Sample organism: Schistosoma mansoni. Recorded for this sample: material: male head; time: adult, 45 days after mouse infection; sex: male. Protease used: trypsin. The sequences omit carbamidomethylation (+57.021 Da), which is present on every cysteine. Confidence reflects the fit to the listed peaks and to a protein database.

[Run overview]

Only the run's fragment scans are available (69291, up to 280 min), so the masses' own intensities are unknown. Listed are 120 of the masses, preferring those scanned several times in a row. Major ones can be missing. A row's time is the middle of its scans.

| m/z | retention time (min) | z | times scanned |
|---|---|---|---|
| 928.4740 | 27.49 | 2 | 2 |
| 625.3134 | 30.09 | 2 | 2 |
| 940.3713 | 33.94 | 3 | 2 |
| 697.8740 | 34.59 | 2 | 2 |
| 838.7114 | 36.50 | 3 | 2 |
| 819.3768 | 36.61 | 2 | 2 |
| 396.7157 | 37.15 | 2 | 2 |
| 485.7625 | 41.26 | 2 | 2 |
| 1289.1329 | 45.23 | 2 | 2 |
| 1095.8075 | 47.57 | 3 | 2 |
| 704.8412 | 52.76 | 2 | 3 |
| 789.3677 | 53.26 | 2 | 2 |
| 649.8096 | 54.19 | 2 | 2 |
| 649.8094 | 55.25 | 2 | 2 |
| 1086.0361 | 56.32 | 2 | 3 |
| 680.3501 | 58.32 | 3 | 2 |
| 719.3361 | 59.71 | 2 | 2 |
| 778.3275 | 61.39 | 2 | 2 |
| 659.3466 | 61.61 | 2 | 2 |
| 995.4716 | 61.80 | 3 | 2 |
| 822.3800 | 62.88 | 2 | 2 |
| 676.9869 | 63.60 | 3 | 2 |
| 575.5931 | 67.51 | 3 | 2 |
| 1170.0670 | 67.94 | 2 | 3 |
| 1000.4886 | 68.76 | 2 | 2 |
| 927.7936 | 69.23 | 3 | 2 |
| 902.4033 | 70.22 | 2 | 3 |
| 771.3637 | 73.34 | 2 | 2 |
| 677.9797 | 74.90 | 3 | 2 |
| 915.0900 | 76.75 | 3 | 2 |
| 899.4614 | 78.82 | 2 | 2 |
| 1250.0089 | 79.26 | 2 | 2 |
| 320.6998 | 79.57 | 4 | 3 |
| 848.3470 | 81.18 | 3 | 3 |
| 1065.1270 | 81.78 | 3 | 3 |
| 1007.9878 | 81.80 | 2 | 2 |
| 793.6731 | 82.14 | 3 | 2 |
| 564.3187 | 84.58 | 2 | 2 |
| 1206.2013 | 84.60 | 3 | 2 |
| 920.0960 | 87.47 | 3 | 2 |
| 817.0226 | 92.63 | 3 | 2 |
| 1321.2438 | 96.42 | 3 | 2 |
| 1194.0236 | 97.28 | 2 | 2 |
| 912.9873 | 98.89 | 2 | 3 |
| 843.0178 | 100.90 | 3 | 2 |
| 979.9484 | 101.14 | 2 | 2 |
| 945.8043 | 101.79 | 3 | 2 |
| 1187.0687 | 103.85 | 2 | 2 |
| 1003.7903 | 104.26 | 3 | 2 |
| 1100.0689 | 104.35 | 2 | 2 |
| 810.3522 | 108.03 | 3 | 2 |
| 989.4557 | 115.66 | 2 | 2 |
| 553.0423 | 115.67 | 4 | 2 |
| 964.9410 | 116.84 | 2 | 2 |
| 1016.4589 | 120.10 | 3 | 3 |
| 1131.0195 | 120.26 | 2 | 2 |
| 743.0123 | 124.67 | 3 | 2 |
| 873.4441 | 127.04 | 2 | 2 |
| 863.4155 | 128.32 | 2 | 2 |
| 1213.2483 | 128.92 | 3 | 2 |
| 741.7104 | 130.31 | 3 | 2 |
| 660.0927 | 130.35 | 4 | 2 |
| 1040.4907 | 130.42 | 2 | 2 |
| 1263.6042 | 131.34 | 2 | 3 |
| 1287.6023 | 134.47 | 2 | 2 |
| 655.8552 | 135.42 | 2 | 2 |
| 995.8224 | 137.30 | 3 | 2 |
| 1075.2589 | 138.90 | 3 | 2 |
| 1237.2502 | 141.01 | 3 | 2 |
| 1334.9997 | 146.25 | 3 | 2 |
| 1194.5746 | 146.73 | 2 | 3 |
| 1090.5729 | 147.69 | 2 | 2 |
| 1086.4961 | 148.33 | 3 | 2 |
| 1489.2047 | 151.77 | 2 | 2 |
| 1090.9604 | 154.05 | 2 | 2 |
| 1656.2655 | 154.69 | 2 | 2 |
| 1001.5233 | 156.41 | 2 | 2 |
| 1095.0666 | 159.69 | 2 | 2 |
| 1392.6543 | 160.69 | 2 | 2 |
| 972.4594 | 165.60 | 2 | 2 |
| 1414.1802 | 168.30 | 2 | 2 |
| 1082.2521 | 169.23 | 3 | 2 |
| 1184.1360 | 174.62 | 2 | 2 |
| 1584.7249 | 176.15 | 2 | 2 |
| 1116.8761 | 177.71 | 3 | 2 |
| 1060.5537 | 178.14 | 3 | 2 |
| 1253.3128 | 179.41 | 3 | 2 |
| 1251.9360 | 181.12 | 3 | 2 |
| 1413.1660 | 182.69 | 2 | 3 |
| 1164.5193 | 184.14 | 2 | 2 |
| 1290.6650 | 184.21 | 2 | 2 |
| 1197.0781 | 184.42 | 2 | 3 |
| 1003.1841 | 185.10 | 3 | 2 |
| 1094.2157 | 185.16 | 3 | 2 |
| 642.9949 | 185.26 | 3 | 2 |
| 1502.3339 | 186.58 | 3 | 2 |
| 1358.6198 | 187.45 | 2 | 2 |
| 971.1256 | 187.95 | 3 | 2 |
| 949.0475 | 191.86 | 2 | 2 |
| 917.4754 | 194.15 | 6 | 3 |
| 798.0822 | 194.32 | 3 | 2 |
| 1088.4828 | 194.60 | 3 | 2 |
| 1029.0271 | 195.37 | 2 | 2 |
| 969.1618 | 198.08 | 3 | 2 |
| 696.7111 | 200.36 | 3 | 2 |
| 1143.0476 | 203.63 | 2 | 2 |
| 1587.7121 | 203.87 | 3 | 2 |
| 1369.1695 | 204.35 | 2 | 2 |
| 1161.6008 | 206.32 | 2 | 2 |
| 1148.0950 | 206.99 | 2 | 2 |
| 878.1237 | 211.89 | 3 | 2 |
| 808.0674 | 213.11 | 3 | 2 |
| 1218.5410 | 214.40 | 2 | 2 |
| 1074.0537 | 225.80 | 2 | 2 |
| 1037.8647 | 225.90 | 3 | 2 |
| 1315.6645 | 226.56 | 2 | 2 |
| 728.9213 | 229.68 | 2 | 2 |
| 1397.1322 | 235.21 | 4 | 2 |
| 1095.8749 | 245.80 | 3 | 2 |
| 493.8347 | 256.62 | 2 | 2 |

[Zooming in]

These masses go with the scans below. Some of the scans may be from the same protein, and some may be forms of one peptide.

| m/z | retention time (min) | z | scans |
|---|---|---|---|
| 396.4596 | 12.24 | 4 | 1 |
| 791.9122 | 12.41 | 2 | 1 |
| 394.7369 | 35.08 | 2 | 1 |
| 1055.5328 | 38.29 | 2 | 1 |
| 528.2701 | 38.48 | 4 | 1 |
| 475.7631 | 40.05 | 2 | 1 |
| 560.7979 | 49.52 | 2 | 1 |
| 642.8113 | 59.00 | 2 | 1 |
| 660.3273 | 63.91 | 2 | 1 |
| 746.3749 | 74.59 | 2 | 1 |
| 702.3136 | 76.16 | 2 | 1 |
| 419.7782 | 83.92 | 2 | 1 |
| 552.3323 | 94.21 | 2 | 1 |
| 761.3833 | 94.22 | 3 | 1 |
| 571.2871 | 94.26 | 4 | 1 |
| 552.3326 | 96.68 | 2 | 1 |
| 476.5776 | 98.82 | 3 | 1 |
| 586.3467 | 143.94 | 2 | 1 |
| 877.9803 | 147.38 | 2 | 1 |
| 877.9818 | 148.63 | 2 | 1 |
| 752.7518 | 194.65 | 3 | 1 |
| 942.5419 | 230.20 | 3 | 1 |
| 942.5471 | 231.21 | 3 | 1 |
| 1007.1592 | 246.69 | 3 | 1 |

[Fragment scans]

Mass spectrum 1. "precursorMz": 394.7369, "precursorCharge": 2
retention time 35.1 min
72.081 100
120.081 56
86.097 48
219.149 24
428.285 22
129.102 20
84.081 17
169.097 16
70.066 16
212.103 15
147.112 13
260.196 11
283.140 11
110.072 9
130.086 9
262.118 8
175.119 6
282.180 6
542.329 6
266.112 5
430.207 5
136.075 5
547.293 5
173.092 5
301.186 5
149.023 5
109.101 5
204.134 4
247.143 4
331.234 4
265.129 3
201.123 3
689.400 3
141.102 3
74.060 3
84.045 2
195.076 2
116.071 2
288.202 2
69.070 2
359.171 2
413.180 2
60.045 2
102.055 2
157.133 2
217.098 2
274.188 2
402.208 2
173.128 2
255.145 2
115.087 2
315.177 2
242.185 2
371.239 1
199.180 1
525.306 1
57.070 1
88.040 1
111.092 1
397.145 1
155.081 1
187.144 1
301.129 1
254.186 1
Assignment: VFNPAIK
Reliability: 99%
From: Putative atlastin (G4VPP5)
Matched peaks:
70.066: imm(P)
72.081: imm(V)
84.081: imm(K-NH3)
86.097: imm(L/I)
120.081: imm(F)
129.102: y1-H2O
130.086: y1-NH3
141.102: internal PA-CO
147.112: y1
169.097: internal PA
212.103: internal NP
219.149: a2
242.185: y2-H2O
247.143: b2
260.196: y2
262.118: internal FN
282.180: internal PAI
283.140: internal NPA
331.234: y3
359.171: internal FNP
428.285: y4
430.207: internal FNPA
525.306: y5-NH3
542.329: y5
689.400: y6

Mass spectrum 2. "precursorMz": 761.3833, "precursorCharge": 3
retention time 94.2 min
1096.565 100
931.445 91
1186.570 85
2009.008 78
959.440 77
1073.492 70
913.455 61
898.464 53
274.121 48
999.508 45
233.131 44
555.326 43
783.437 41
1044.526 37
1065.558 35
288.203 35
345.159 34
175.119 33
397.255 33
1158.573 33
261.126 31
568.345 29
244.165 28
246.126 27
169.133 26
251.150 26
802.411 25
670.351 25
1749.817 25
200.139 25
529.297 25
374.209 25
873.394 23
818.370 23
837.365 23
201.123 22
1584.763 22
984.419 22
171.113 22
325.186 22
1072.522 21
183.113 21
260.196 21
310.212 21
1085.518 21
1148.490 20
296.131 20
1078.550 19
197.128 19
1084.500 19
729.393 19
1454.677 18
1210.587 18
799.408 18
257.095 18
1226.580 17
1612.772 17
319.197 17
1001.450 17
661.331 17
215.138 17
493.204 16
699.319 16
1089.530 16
Assignment: ICGPDRPYINPTDLDSAHLK
Reliability: 90%
From: Putative atlastin (G4VPP5)
Matched peaks:
246.126: a2
260.196: y2
274.121: b2
325.186: internal INP
374.209: internal PYI
397.255: y3
555.326: y5
670.351: y6
699.319: b6
783.437: y7
898.464: y8
931.445: a8
959.440: b8
999.508: y9
1044.526: a9
1072.522: b9
1078.550: y10-H2O
1096.565: y10
1158.573: a10
1186.570: b10
1612.772: b14
2009.008: y18

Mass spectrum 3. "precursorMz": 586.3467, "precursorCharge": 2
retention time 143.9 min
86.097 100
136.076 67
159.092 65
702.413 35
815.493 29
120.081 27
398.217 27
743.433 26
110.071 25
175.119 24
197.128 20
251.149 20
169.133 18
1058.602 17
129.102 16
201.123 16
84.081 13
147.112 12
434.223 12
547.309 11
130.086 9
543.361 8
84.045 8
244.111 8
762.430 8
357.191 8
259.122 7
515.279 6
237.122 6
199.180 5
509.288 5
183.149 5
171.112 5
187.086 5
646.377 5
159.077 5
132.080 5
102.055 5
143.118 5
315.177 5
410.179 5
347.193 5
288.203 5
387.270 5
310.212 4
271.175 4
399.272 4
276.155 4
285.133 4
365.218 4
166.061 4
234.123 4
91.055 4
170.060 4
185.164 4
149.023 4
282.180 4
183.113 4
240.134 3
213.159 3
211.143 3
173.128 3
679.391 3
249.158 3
Assignment: IGWLDTVVIR
Reliability: 99%
From: Adenylosuccinate synthetase (Smp_055990, C4QCD2)
Matched peaks:
86.097: imm(L/I)
143.118: a2
159.092: imm(W)
171.112: b2
175.119: y1
271.175: y2-NH3
288.203: y2
357.191: b3
387.270: y3
702.413: y6
815.493: y7
1058.602: y9

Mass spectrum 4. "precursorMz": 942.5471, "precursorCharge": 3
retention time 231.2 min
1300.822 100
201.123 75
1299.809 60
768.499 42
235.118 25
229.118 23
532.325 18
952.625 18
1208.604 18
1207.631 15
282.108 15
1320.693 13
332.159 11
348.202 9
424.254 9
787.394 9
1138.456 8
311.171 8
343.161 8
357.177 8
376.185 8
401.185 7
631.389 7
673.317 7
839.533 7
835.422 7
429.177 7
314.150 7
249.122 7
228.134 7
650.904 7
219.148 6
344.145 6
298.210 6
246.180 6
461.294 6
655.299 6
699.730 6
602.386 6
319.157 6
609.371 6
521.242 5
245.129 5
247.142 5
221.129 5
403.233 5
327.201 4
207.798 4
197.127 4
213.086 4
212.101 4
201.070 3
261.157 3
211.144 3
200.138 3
Assignment: DIDPSFVENLIALVPHLLAPVNLVVK
Reliability: 90%
From: Putative atlastin (G4VPP5)
Matched peaks:
201.123: a2
229.118: b2
246.180: y2
298.210: internal LIA
311.171: internal PVN
314.150: internal PSF-H2O
327.201: internal VNL
332.159: internal PSF
343.161: internal VEN
344.145: b3
348.202: internal PHL
357.177: internal ENL
376.185: internal FVE
424.254: internal PVNL
532.325: internal PHLLA
768.499: y7
839.533: y8
952.625: y9
1299.809: y12

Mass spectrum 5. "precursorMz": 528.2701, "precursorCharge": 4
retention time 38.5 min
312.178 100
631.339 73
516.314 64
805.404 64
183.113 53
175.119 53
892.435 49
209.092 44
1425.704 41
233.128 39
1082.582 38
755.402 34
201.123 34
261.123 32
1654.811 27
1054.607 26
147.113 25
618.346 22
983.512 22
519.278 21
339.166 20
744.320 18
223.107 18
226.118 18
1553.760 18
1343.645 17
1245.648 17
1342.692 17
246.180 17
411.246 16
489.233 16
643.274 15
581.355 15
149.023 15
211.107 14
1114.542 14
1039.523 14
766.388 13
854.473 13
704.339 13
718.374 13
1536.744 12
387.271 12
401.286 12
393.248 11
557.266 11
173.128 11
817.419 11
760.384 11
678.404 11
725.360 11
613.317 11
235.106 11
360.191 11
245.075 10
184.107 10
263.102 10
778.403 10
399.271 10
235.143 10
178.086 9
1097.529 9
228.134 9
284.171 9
Assignment: EVQVTQTERPVVTSEDHR
Reliability: 90%
From: Desmoplakin SH3 domain-containing protein (A0A5K4F4W9)
Matched peaks:
175.119: y1
201.123: a2
211.107: b2-H2O
312.178: y2
339.166: b3-H2O
613.317: internal PVVTSE
643.274: y5
744.320: y6
1039.523: y9
1425.704: y12
1536.744: y13-NH3
1553.760: y13
1654.811: y14
Further peaks fit a co-eluting peptide: NKPYVEVHVGSEVK (3+), giving y1 147.113, y2 246.180, y5 519.278, y6 618.346, y7 755.402, y8 854.473, y9 983.512, y10 1082.582, y11 1245.648, y12 1342.692

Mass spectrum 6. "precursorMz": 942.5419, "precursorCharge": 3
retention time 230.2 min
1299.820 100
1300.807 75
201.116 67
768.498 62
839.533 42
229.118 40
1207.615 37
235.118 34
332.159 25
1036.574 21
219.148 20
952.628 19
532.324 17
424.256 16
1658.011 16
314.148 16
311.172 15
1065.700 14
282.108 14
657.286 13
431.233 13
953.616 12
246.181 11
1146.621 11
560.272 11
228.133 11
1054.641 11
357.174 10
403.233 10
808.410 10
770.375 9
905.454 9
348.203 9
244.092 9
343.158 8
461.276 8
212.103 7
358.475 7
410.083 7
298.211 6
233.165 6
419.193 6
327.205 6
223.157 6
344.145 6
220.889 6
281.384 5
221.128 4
The same precursor as scan 4. The peaks in common include that scan's b2, b3, y2, y7, y8 and y12.
Assignment: DIDPSFVENLIALVPHLLAPVNLVVK
Reliability: 90%
From: Putative atlastin (G4VPP5)
Matched peaks:
229.118: b2
246.181: y2
298.211: internal LIA
311.172: internal PVN
314.148: internal PSF-H2O
327.205: internal VNL
332.159: internal PSF
343.158: internal VEN
344.145: b3
348.203: internal PHL
357.174: internal ENL
424.256: internal PVNL
532.324: internal PHLLA
560.272: internal PSFVE
657.286: b6-H2O
768.498: y7
839.533: y8
1065.700: y10
1299.820: y12

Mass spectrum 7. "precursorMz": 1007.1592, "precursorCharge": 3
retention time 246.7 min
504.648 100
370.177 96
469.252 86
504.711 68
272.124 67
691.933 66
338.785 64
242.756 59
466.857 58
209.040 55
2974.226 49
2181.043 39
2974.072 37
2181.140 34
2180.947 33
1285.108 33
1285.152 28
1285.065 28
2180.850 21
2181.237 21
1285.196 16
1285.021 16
Assignment: no confident match

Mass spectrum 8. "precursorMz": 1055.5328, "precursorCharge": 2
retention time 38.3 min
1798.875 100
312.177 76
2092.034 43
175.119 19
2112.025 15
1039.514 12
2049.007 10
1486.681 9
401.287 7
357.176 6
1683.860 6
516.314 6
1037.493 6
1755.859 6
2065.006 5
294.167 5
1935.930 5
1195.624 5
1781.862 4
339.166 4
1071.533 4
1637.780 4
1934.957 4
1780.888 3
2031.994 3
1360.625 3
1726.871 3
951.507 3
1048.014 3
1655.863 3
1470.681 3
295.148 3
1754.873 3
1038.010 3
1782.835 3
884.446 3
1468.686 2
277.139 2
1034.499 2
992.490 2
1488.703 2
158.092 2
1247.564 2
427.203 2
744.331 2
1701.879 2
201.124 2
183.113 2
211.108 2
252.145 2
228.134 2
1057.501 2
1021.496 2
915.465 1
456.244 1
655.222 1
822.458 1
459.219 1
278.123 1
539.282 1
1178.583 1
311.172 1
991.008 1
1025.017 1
Same neutral mass as scan 5, at another charge and at about the same time. Recurring here: scan 5's y1, y2, y6 and y9.
Assignment: EVQVTQTERPVVTSEDHR
Reliability: 99%
From: Desmoplakin SH3 domain-containing protein (A0A5K4F4W9)
Matched peaks:
158.092: y1-NH3
175.119: y1
201.124: a2
211.108: b2-H2O
228.134: internal VQ
294.167: y2-H2O
295.148: y2-NH3
312.177: y2
339.166: b3-H2O
357.176: b3
427.203: y3
456.244: b4
539.282: b5-H2O
744.331: y6
991.008: y17 2+
1021.496: y9-H2O
1039.514: y9
1071.533: b9
1178.583: y10-NH3
1195.624: y10
1637.780: y14-NH3
1655.863: a15
1683.860: b15
1780.888: b16-H2O
1781.862: b16-NH3
1798.875: b16
1935.930: b17

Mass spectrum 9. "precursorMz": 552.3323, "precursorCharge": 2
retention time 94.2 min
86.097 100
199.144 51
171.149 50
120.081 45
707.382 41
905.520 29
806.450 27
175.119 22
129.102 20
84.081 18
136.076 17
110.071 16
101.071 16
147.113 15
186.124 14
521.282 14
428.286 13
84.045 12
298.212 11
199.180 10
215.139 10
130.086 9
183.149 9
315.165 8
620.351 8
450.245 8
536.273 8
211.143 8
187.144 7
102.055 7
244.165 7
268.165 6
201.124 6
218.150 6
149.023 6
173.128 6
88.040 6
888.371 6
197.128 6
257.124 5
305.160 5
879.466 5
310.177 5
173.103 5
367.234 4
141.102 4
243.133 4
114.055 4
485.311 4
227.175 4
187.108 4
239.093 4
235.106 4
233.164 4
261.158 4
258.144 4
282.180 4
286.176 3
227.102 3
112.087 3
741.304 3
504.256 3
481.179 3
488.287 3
Assignment: VVVVSVAGAFR
Reliability: 99%
From: Putative atlastin (G4VPP5)
Matched peaks:
112.087: imm(R-NH3)
120.081: imm(F)
171.149: a2
175.119: y1
187.108: internal VS
199.144: b2
258.144: internal SVA
268.165: internal VVS-H2O
286.176: internal VVS
298.212: b3
305.160: y2-NH3
315.165: internal SVAG
450.245: y4
504.256: y5-NH3
521.282: y5
620.351: y6
707.382: y7
806.450: y8
905.520: y9

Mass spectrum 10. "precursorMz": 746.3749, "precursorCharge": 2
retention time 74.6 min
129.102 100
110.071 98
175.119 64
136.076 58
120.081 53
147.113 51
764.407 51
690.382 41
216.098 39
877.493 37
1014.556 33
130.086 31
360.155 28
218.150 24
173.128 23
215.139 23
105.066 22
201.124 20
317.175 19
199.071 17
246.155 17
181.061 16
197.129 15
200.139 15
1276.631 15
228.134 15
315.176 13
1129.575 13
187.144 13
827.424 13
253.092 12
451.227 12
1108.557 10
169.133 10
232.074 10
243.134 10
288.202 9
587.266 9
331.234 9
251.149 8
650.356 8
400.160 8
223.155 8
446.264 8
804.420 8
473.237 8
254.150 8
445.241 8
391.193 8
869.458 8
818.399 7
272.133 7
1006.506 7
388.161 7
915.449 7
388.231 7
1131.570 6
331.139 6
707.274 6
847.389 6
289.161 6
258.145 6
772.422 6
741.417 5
Assignment: SQFDHLNYVVNR
Reliability: 90%
From: Desmoplakin SH3 domain-containing protein (A0A5K4F4W9)
Matched peaks:
110.071: imm(H)
120.081: imm(F)
136.076: imm(Y)
175.119: y1
199.071: b2-NH3
200.139: internal LN-CO
216.098: b2
223.155: internal HL-CO
228.134: internal LN
251.149: internal HL
253.092: internal DH
272.133: y2-NH3
289.161: y2
388.231: y3
400.160: internal FDH
650.356: y5
764.407: y6
877.493: y7
1014.556: y8
1129.575: y9
1276.631: y10

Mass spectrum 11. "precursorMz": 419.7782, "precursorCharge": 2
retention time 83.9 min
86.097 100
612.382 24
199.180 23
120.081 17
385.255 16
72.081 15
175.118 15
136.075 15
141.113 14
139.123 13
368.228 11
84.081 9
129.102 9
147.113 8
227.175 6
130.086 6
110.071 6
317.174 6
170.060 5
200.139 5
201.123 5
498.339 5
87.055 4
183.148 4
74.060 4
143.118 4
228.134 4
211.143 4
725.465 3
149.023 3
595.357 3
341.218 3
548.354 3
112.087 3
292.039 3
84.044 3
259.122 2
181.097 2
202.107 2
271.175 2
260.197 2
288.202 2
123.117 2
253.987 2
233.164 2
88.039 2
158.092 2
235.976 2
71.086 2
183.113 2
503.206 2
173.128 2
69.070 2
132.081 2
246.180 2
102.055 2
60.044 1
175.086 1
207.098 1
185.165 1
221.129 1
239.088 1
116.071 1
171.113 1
Assignment: LLNIPIR
Reliability: 95%
From: Adenylosuccinate synthetase (Smp_055990, C4QCD2)
Matched peaks:
86.097: imm(L/I)
87.055: imm(N)
112.087: imm(R-NH3)
158.092: y1-NH3
175.118: y1
183.148: internal IP-CO
199.180: a2
200.139: internal LN-CO
211.143: internal IP
227.175: b2
228.134: internal LN
271.175: y2-NH3
288.202: y2
341.218: b3
368.228: y3-NH3
385.255: y3
498.339: y4
595.357: y5-NH3
612.382: y5
725.465: y6

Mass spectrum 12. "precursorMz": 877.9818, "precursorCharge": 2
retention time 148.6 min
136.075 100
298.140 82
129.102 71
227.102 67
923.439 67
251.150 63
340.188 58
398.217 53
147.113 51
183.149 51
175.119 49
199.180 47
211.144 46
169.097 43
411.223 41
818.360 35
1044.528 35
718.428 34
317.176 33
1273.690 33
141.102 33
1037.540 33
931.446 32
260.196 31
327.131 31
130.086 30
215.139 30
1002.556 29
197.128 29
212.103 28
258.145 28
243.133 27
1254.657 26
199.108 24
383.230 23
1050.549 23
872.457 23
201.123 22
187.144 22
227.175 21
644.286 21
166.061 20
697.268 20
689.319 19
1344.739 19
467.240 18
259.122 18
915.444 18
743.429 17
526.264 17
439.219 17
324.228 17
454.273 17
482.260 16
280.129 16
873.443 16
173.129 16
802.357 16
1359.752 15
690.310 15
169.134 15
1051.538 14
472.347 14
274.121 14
Assignment: APELASAIDQSAELVIK
Reliability: 99%
From: Putative atlastin (G4VPP5)
Matched peaks:
129.102: y1-H2O
130.086: y1-NH3
141.102: a2
147.113: y1
169.097: b2
260.196: y2
280.129: b3-H2O
298.140: b3
340.188: internal PEL
383.230: a4
411.223: b4
472.347: y4
482.260: b5
1273.690: y12
1344.739: y13

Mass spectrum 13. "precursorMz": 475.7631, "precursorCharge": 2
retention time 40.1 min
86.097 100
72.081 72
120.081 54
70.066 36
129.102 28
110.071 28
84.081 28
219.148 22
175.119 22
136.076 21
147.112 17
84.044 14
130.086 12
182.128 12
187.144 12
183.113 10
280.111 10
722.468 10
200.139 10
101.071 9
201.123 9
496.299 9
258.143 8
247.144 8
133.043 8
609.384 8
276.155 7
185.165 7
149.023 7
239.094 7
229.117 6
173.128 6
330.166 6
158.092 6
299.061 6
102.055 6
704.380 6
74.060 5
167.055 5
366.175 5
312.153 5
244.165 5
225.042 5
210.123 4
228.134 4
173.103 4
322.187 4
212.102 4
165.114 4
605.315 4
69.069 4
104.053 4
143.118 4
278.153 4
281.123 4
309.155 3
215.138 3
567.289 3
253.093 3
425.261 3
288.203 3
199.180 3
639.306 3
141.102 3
Assignment: VFVETVEK
Reliability: 98%
From: Adenylosuccinate synthetase (Smp_055990, C4QCD2)
Matched peaks:
72.081: imm(V)
74.060: imm(T)
84.044: imm(E-H2O)
84.081: imm(K-NH3)
102.055: imm(E)
120.081: imm(F)
129.102: y1-H2O
130.086: y1-NH3
147.112: y1
219.148: a2
247.144: b2
258.143: y2-H2O
276.155: y2
312.153: internal VET-H2O
330.166: internal VET
605.315: y5
704.380: y6
Further peaks fit a co-eluting peptide: QVLIAHLR (2+), giving y1 175.119, b2 228.134, y2 288.203, y3 425.261, y4 496.299, y5 609.384, y6 722.468

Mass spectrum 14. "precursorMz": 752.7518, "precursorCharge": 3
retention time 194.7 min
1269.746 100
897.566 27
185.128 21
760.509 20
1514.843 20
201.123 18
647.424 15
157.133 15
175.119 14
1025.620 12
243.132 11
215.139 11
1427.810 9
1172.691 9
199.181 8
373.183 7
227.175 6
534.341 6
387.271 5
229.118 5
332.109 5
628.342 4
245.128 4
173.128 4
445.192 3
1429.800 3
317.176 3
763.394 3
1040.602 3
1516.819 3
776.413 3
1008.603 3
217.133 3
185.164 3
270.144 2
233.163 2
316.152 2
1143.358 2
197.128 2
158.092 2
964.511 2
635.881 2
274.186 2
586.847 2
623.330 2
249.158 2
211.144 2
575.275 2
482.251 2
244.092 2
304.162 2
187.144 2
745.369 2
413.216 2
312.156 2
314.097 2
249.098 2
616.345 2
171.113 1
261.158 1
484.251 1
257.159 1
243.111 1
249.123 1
Assignment: LALESDISGTPFQHLLFLVR
Reliability: 99%
From: Putative atlastin (G4VPP5)
Matched peaks:
157.133: a2
158.092: y1-NH3
173.128: internal IS-CO
175.119: y1
185.128: b2
199.181: internal LL-CO
201.123: internal IS
215.139: internal LE-CO
217.133: internal PF-CO
227.175: internal LL
229.118: internal DI
233.163: internal LF-CO
243.132: internal LE
245.128: internal PF
257.159: y2-NH3
261.158: internal LF
274.186: y2
314.097: internal ESD-H2O
316.152: internal SDI
332.109: internal ESD
373.183: internal PFQ
387.271: y3
445.192: internal LESD
534.341: y4
586.847: y9 2+
623.330: internal PFQHL
647.424: y5
760.509: y6
897.566: y7
1008.603: y8-NH3
1025.620: y8
1172.691: y9
1269.746: y10
1427.810: y12
1514.843: y13

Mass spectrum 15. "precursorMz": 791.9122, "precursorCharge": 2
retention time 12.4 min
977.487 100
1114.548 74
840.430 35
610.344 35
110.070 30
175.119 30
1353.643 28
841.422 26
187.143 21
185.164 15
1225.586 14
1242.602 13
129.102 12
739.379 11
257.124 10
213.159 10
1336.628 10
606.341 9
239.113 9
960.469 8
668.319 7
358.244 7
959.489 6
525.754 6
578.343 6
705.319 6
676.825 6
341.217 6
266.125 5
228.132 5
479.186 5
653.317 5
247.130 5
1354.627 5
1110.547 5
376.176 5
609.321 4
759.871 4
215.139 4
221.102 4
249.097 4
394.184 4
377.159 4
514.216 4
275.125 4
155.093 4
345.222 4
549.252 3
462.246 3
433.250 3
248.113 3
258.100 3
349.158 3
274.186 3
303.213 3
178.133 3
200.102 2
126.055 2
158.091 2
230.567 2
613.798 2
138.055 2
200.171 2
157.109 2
Assignment: IVQQHHTEHQAVR
Reliability: 99%
From: Putative atlastin (G4VPP5)
Matched peaks:
110.070: imm(H)
157.109: y1-H2O
158.091: y1-NH3
175.119: y1
185.164: a2
200.102: internal QA
213.159: b2
221.102: internal HT-H2O
228.132: internal VQ
239.113: internal HT
247.130: internal HH-CO
257.124: internal QQ
266.125: internal QH
274.186: y2
275.125: internal HH
341.217: b3
345.222: y3
394.184: internal QQH
578.343: a5
606.341: b5
610.344: y5
676.825: y11-H2O 2+
739.379: y6
840.430: y7
959.489: y8-H2O
960.469: y8-NH3
977.487: y8
1110.547: b9
1114.548: y9
1225.586: y10-NH3
1242.602: y10
1353.643: y11-NH3

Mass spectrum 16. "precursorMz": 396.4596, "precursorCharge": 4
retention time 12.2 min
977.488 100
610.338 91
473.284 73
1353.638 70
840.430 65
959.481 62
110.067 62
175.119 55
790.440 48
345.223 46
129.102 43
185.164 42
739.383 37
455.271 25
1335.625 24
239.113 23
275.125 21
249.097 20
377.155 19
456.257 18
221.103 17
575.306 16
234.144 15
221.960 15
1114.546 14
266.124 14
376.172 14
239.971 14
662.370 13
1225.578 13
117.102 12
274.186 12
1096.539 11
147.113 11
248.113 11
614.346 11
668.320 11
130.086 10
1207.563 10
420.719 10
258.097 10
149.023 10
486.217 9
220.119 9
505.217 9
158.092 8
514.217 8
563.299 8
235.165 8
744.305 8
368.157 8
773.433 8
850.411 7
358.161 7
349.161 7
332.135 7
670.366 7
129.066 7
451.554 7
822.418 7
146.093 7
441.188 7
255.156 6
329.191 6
The same neutral mass as scan 15, at another charge and at about the same time. Shared peaks include scan 15's y1, y2, y3, y5, y6, y7, y8 and y9.
Assignment: IVQQHHTEHQAVR
Reliability: 99%
From: Putative atlastin (G4VPP5)
Matched peaks:
158.092: y1-NH3
175.119: y1
185.164: a2
221.103: internal HT-H2O
239.113: internal HT
266.124: internal QH
274.186: y2
275.125: internal HH
345.223: y3
358.161: internal HHT-H2O
368.157: internal HTE
376.172: internal HHT
420.719: y7 2+
455.271: y4-H2O
456.257: y4-NH3
473.284: y4
505.217: internal HHTE
610.338: y5
739.383: y6
822.418: y7-H2O
840.430: y7
959.481: y8-H2O
977.488: y8
1096.539: y9-H2O
1114.546: y9
1225.578: y10-NH3
1353.638: y11-NH3

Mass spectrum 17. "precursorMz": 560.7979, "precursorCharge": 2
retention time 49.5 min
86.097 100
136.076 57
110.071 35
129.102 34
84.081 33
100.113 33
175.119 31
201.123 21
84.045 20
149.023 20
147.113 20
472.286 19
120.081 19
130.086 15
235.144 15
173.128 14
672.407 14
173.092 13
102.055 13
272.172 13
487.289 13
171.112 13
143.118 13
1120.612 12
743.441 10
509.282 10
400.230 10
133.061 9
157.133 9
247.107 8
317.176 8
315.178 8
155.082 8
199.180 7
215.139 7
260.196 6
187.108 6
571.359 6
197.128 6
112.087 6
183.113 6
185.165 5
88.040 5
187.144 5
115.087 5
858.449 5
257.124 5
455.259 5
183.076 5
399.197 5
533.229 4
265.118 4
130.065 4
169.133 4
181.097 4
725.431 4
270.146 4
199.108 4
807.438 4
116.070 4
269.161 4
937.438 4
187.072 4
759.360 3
Assignment: VYEELPTAAK
Reliability: 90%
From: Adenylosuccinate synthetase (Smp_055990, C4QCD2)
Matched peaks:
84.045: imm(E-H2O)
84.081: imm(K-NH3)
86.097: imm(L/I)
102.055: imm(E)
129.102: y1-H2O
130.086: y1-NH3
136.076: imm(Y)
147.113: y1
201.123: y2-NH3
235.144: a2
270.146: internal PTA
487.289: y5
858.449: y8

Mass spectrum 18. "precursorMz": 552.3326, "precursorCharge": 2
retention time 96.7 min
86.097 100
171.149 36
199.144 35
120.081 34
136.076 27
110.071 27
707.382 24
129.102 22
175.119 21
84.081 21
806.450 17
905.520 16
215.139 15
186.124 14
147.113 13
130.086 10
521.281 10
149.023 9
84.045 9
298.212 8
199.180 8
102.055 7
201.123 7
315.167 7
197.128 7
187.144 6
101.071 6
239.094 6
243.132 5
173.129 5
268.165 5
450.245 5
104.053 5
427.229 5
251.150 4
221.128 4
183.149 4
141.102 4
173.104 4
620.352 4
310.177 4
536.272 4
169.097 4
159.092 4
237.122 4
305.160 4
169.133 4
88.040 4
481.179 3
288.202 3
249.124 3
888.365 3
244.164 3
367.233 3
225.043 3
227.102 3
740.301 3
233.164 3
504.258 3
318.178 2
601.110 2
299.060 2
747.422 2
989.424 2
Same precursor as scan 9, but 2 min later. Shared peaks include scan 9's b3, y1, y4, y5, y6, y7, y8 and y9.
Assignment: VVVVSVAGAFR
Reliability: 99%
From: Putative atlastin (G4VPP5)
Matched peaks:
120.081: imm(F)
171.149: a2
175.119: y1
199.144: b2
298.212: b3
305.160: y2-NH3
315.167: internal SVAG
450.245: y4
504.258: y5-NH3
521.281: y5
620.352: y6
707.382: y7
806.450: y8
905.520: y9

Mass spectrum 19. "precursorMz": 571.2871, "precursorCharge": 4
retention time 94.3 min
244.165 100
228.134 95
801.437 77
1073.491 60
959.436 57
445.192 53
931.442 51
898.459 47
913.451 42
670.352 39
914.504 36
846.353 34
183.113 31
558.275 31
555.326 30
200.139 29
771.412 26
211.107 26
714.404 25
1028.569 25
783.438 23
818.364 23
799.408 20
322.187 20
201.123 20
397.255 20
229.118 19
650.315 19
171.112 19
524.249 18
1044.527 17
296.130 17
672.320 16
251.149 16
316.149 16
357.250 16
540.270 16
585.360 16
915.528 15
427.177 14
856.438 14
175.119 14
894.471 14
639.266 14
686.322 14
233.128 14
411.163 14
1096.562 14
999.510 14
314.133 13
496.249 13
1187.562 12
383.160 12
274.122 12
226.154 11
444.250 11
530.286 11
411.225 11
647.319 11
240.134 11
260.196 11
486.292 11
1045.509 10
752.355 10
Same neutral mass as scan 2, at another charge and at about the same time. The peaks in common include that scan's y2, y3, y5, y6, y7, y8, y9 and y10.
Assignment: ICGPDRPYINPTDLDSAHLK
Reliability: 99%
From: Putative atlastin (G4VPP5)
Matched peaks:
260.196: y2
274.122: b2
397.255: y3
496.249: y13 3+
540.270: y10-NH3 2+
555.326: y5
670.352: y6
783.438: y7
898.459: y8
931.442: a8
959.436: b8
999.510: y9
1096.562: y10

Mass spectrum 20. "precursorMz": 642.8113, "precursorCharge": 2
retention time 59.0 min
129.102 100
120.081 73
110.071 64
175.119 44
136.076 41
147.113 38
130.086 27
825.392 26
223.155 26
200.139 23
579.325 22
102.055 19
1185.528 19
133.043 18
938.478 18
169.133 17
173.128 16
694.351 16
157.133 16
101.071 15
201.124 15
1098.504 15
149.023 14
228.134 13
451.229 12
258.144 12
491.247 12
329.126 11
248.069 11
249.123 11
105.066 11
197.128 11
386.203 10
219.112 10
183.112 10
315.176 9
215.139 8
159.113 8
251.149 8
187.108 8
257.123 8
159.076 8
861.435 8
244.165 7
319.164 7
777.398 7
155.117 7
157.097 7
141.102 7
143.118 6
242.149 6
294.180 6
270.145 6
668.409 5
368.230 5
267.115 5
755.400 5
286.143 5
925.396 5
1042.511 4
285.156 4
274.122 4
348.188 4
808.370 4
Assignment: VSCLMDKFER
Reliability: 90%
From: Vacuolar assembly/sorting protein D1D2-like protein (Q15EU1)
Matched peaks:
102.055: imm(E)
120.081: imm(F)
133.043: imm(C(cam))
159.113: a2
175.119: y1
187.108: b2
329.126: b3-H2O
451.229: y3
579.325: y4
694.351: y5
808.370: y6-NH3
825.392: y6
938.478: y7
1098.504: y8
1185.528: y9

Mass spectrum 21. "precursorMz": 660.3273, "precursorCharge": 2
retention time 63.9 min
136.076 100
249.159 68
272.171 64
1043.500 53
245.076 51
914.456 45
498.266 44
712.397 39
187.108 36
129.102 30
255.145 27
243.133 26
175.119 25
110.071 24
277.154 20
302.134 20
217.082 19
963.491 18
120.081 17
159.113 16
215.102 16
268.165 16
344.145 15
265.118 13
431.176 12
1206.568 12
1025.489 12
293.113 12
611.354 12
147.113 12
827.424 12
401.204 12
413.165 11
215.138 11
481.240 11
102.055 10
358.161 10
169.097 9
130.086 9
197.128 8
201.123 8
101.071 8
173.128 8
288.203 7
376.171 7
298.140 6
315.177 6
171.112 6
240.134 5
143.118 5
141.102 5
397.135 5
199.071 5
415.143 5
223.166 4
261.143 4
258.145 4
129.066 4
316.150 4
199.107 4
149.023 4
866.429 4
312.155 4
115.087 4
Assignment: IYESDTLPEPR
Reliability: 99%
From: Putative atlastin (G4VPP5)
Matched peaks:
102.055: imm(E)
136.076: imm(Y)
175.119: y1
197.128: internal TL-H2O
199.071: internal ES-H2O
215.138: internal TL
217.082: internal ES
249.159: a2
255.145: y2-NH3
265.118: internal YE-CO
272.171: y2
277.154: b2
293.113: internal YE
481.240: y4-NH3
498.266: y4
611.354: y5
712.397: y6
827.424: y7
914.456: y8
1025.489: y9-H2O
1043.500: y9
1206.568: y10

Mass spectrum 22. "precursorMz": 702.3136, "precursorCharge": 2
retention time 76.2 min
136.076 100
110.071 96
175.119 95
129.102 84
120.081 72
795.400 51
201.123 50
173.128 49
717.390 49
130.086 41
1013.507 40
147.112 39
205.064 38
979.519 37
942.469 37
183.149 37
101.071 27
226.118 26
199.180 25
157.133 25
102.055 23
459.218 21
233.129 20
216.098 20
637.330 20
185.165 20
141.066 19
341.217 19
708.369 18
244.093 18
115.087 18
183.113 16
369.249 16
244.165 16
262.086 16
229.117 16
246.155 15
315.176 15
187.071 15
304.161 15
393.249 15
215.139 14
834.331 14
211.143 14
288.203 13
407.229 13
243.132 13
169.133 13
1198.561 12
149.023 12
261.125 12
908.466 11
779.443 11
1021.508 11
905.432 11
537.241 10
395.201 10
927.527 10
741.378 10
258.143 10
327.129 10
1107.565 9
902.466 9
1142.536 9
Assignment: M(ox)GGEAFSAGYLER
Reliability: 99%
From: Putative atlastin (G4VPP5)
Matched peaks:
102.055: imm(E)
120.081: imm(F)
136.076: imm(Y)
141.066: b2-CH4SO
175.119: y1
205.064: b2
216.098: internal SAG
244.093: internal GGE
262.086: b3
304.161: y2
327.129: b4-CH4SO
637.330: y5
708.369: y6
795.400: y7
942.469: y8
1013.507: y9

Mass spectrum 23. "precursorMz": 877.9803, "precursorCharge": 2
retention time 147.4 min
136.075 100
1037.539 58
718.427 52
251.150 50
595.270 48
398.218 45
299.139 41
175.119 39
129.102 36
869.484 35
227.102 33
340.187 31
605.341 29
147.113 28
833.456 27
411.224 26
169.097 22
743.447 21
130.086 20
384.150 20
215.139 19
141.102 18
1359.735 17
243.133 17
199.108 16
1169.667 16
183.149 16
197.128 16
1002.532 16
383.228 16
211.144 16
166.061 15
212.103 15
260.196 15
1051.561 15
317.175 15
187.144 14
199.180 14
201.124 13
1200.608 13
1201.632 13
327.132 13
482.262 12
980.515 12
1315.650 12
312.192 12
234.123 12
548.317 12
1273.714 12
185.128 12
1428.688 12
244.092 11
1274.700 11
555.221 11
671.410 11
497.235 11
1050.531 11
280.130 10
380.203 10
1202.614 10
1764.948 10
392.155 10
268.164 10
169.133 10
Same precursor as scan 12. The peaks in common include scan 12's b2, b4, b5, y1 and y2.
Assignment: APELASAIDQSAELVIK
Reliability: 90%
From: Putative atlastin (G4VPP5)
Matched peaks:
129.102: y1-H2O
130.086: y1-NH3
141.102: a2
147.113: y1
169.097: b2
260.196: y2
280.130: b3-H2O
383.228: a4
411.224: b4
482.262: b5
833.456: y16-H2O 2+
Further peaks fit a co-eluting peptide: YYNNYGFDLGPLYR (2+), giving y1 175.119, b2 327.132, y4 548.317, b4 555.221, y5 605.341, y6 718.427, y8 980.515, y9 1037.539, y10 1200.608, y12 1428.688

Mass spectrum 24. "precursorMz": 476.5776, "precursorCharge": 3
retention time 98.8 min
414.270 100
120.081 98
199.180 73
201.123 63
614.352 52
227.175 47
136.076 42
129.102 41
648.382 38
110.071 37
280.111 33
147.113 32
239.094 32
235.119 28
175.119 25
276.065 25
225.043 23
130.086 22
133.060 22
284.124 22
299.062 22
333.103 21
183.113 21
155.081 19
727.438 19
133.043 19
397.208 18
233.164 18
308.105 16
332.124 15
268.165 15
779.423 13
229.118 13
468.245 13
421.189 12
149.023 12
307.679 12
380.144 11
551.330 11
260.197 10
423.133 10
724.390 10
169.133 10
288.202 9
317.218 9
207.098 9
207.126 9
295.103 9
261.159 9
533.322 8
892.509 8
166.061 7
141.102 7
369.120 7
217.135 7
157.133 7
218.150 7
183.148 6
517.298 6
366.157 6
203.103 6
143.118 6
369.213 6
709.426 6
Assignment: LDCFLMPHPGLK
Reliability: 99%
From: Putative atlastin (G4VPP5)
Matched peaks:
110.071: imm(H)
120.081: imm(F)
129.102: y1-H2O
130.086: y1-NH3
133.043: imm(C(cam))
147.113: y1
201.123: a2
229.118: b2
260.197: y2
268.165: internal PGL
317.218: y3
366.157: internal MPH
414.270: y4
421.189: internal CFL
423.133: internal DCF
551.330: y5
648.382: y6
779.423: y7
892.509: y8

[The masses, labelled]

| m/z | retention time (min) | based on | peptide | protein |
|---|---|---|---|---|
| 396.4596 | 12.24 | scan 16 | IVQQHHTEHQAVR | Putative atlastin (G4VPP5) |
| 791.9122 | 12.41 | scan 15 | IVQQHHTEHQAVR | Putative atlastin (G4VPP5) |
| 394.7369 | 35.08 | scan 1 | VFNPAIK | Putative atlastin (G4VPP5) |
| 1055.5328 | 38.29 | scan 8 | EVQVTQTERPVVTSEDHR | Desmoplakin SH3 domain-containing protein (A0A5K4F4W9) |
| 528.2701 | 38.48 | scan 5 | EVQVTQTERPVVTSEDHR | Desmoplakin SH3 domain-containing protein (A0A5K4F4W9) |
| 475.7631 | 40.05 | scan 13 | VFVETVEK | Smp_055990 |
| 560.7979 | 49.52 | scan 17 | VYEELPTAAK | Smp_055990 |
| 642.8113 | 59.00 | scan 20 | VSCLMDKFER | Vacuolar assembly/sorting protein D1D2-like protein (Q15EU1) |
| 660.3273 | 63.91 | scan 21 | IYESDTLPEPR | Putative atlastin (G4VPP5) |
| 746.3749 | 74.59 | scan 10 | SQFDHLNYVVNR | Desmoplakin SH3 domain-containing protein (A0A5K4F4W9) |
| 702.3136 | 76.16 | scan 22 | M(ox)GGEAFSAGYLER | Putative atlastin (G4VPP5) |
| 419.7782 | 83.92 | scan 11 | LLNIPIR | Smp_055990 |
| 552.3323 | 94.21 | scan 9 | VVVVSVAGAFR | Putative atlastin (G4VPP5) |
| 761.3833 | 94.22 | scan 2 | ICGPDRPYINPTDLDSAHLK | Putative atlastin (G4VPP5) |
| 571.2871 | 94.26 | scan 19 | ICGPDRPYINPTDLDSAHLK | Putative atlastin (G4VPP5) |
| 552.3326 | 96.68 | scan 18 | VVVVSVAGAFR | Putative atlastin (G4VPP5) |
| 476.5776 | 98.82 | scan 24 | LDCFLMPHPGLK | Putative atlastin (G4VPP5) |
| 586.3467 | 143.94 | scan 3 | IGWLDTVVIR | Smp_055990 |
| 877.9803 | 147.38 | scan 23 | APELASAIDQSAELVIK | Putative atlastin (G4VPP5) |
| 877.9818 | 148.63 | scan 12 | APELASAIDQSAELVIK | Putative atlastin (G4VPP5) |
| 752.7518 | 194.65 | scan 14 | LALESDISGTPFQHLLFLVR | Putative atlastin (G4VPP5) |
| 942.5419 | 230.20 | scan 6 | DIDPSFVENLIALVPHLLAPVNLVVK | Putative atlastin (G4VPP5) |
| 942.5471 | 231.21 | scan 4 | DIDPSFVENLIALVPHLLAPVNLVVK | Putative atlastin (G4VPP5) |
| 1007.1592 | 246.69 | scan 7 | unknown | - |

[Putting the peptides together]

- Scans 1, 2, 4, 6, 9, 12, 14, 15, 16, 18, 19, 21, 22, 23 and 24: 10 peptides of Putative atlastin (G4VPP5). These scans cover residues 44-54, 176-195, 220-232, 242-253, 266-291, 313-323, 352-371, 386-398, 478-494 and 496-502 of its 525 residues.
- Scans 3, 11, 13 and 17: 4 peptides of Adenylosuccinate synthetase (Smp_055990, C4QCD2). These scans cover residues 305-314 and 386-410 of its 426 residues.
- Scans 5, 8 and 10: 2 peptides of Desmoplakin SH3 domain-containing protein (A0A5K4F4W9). These scans cover residues 184-195 and 1085-1102 of its 1120 residues.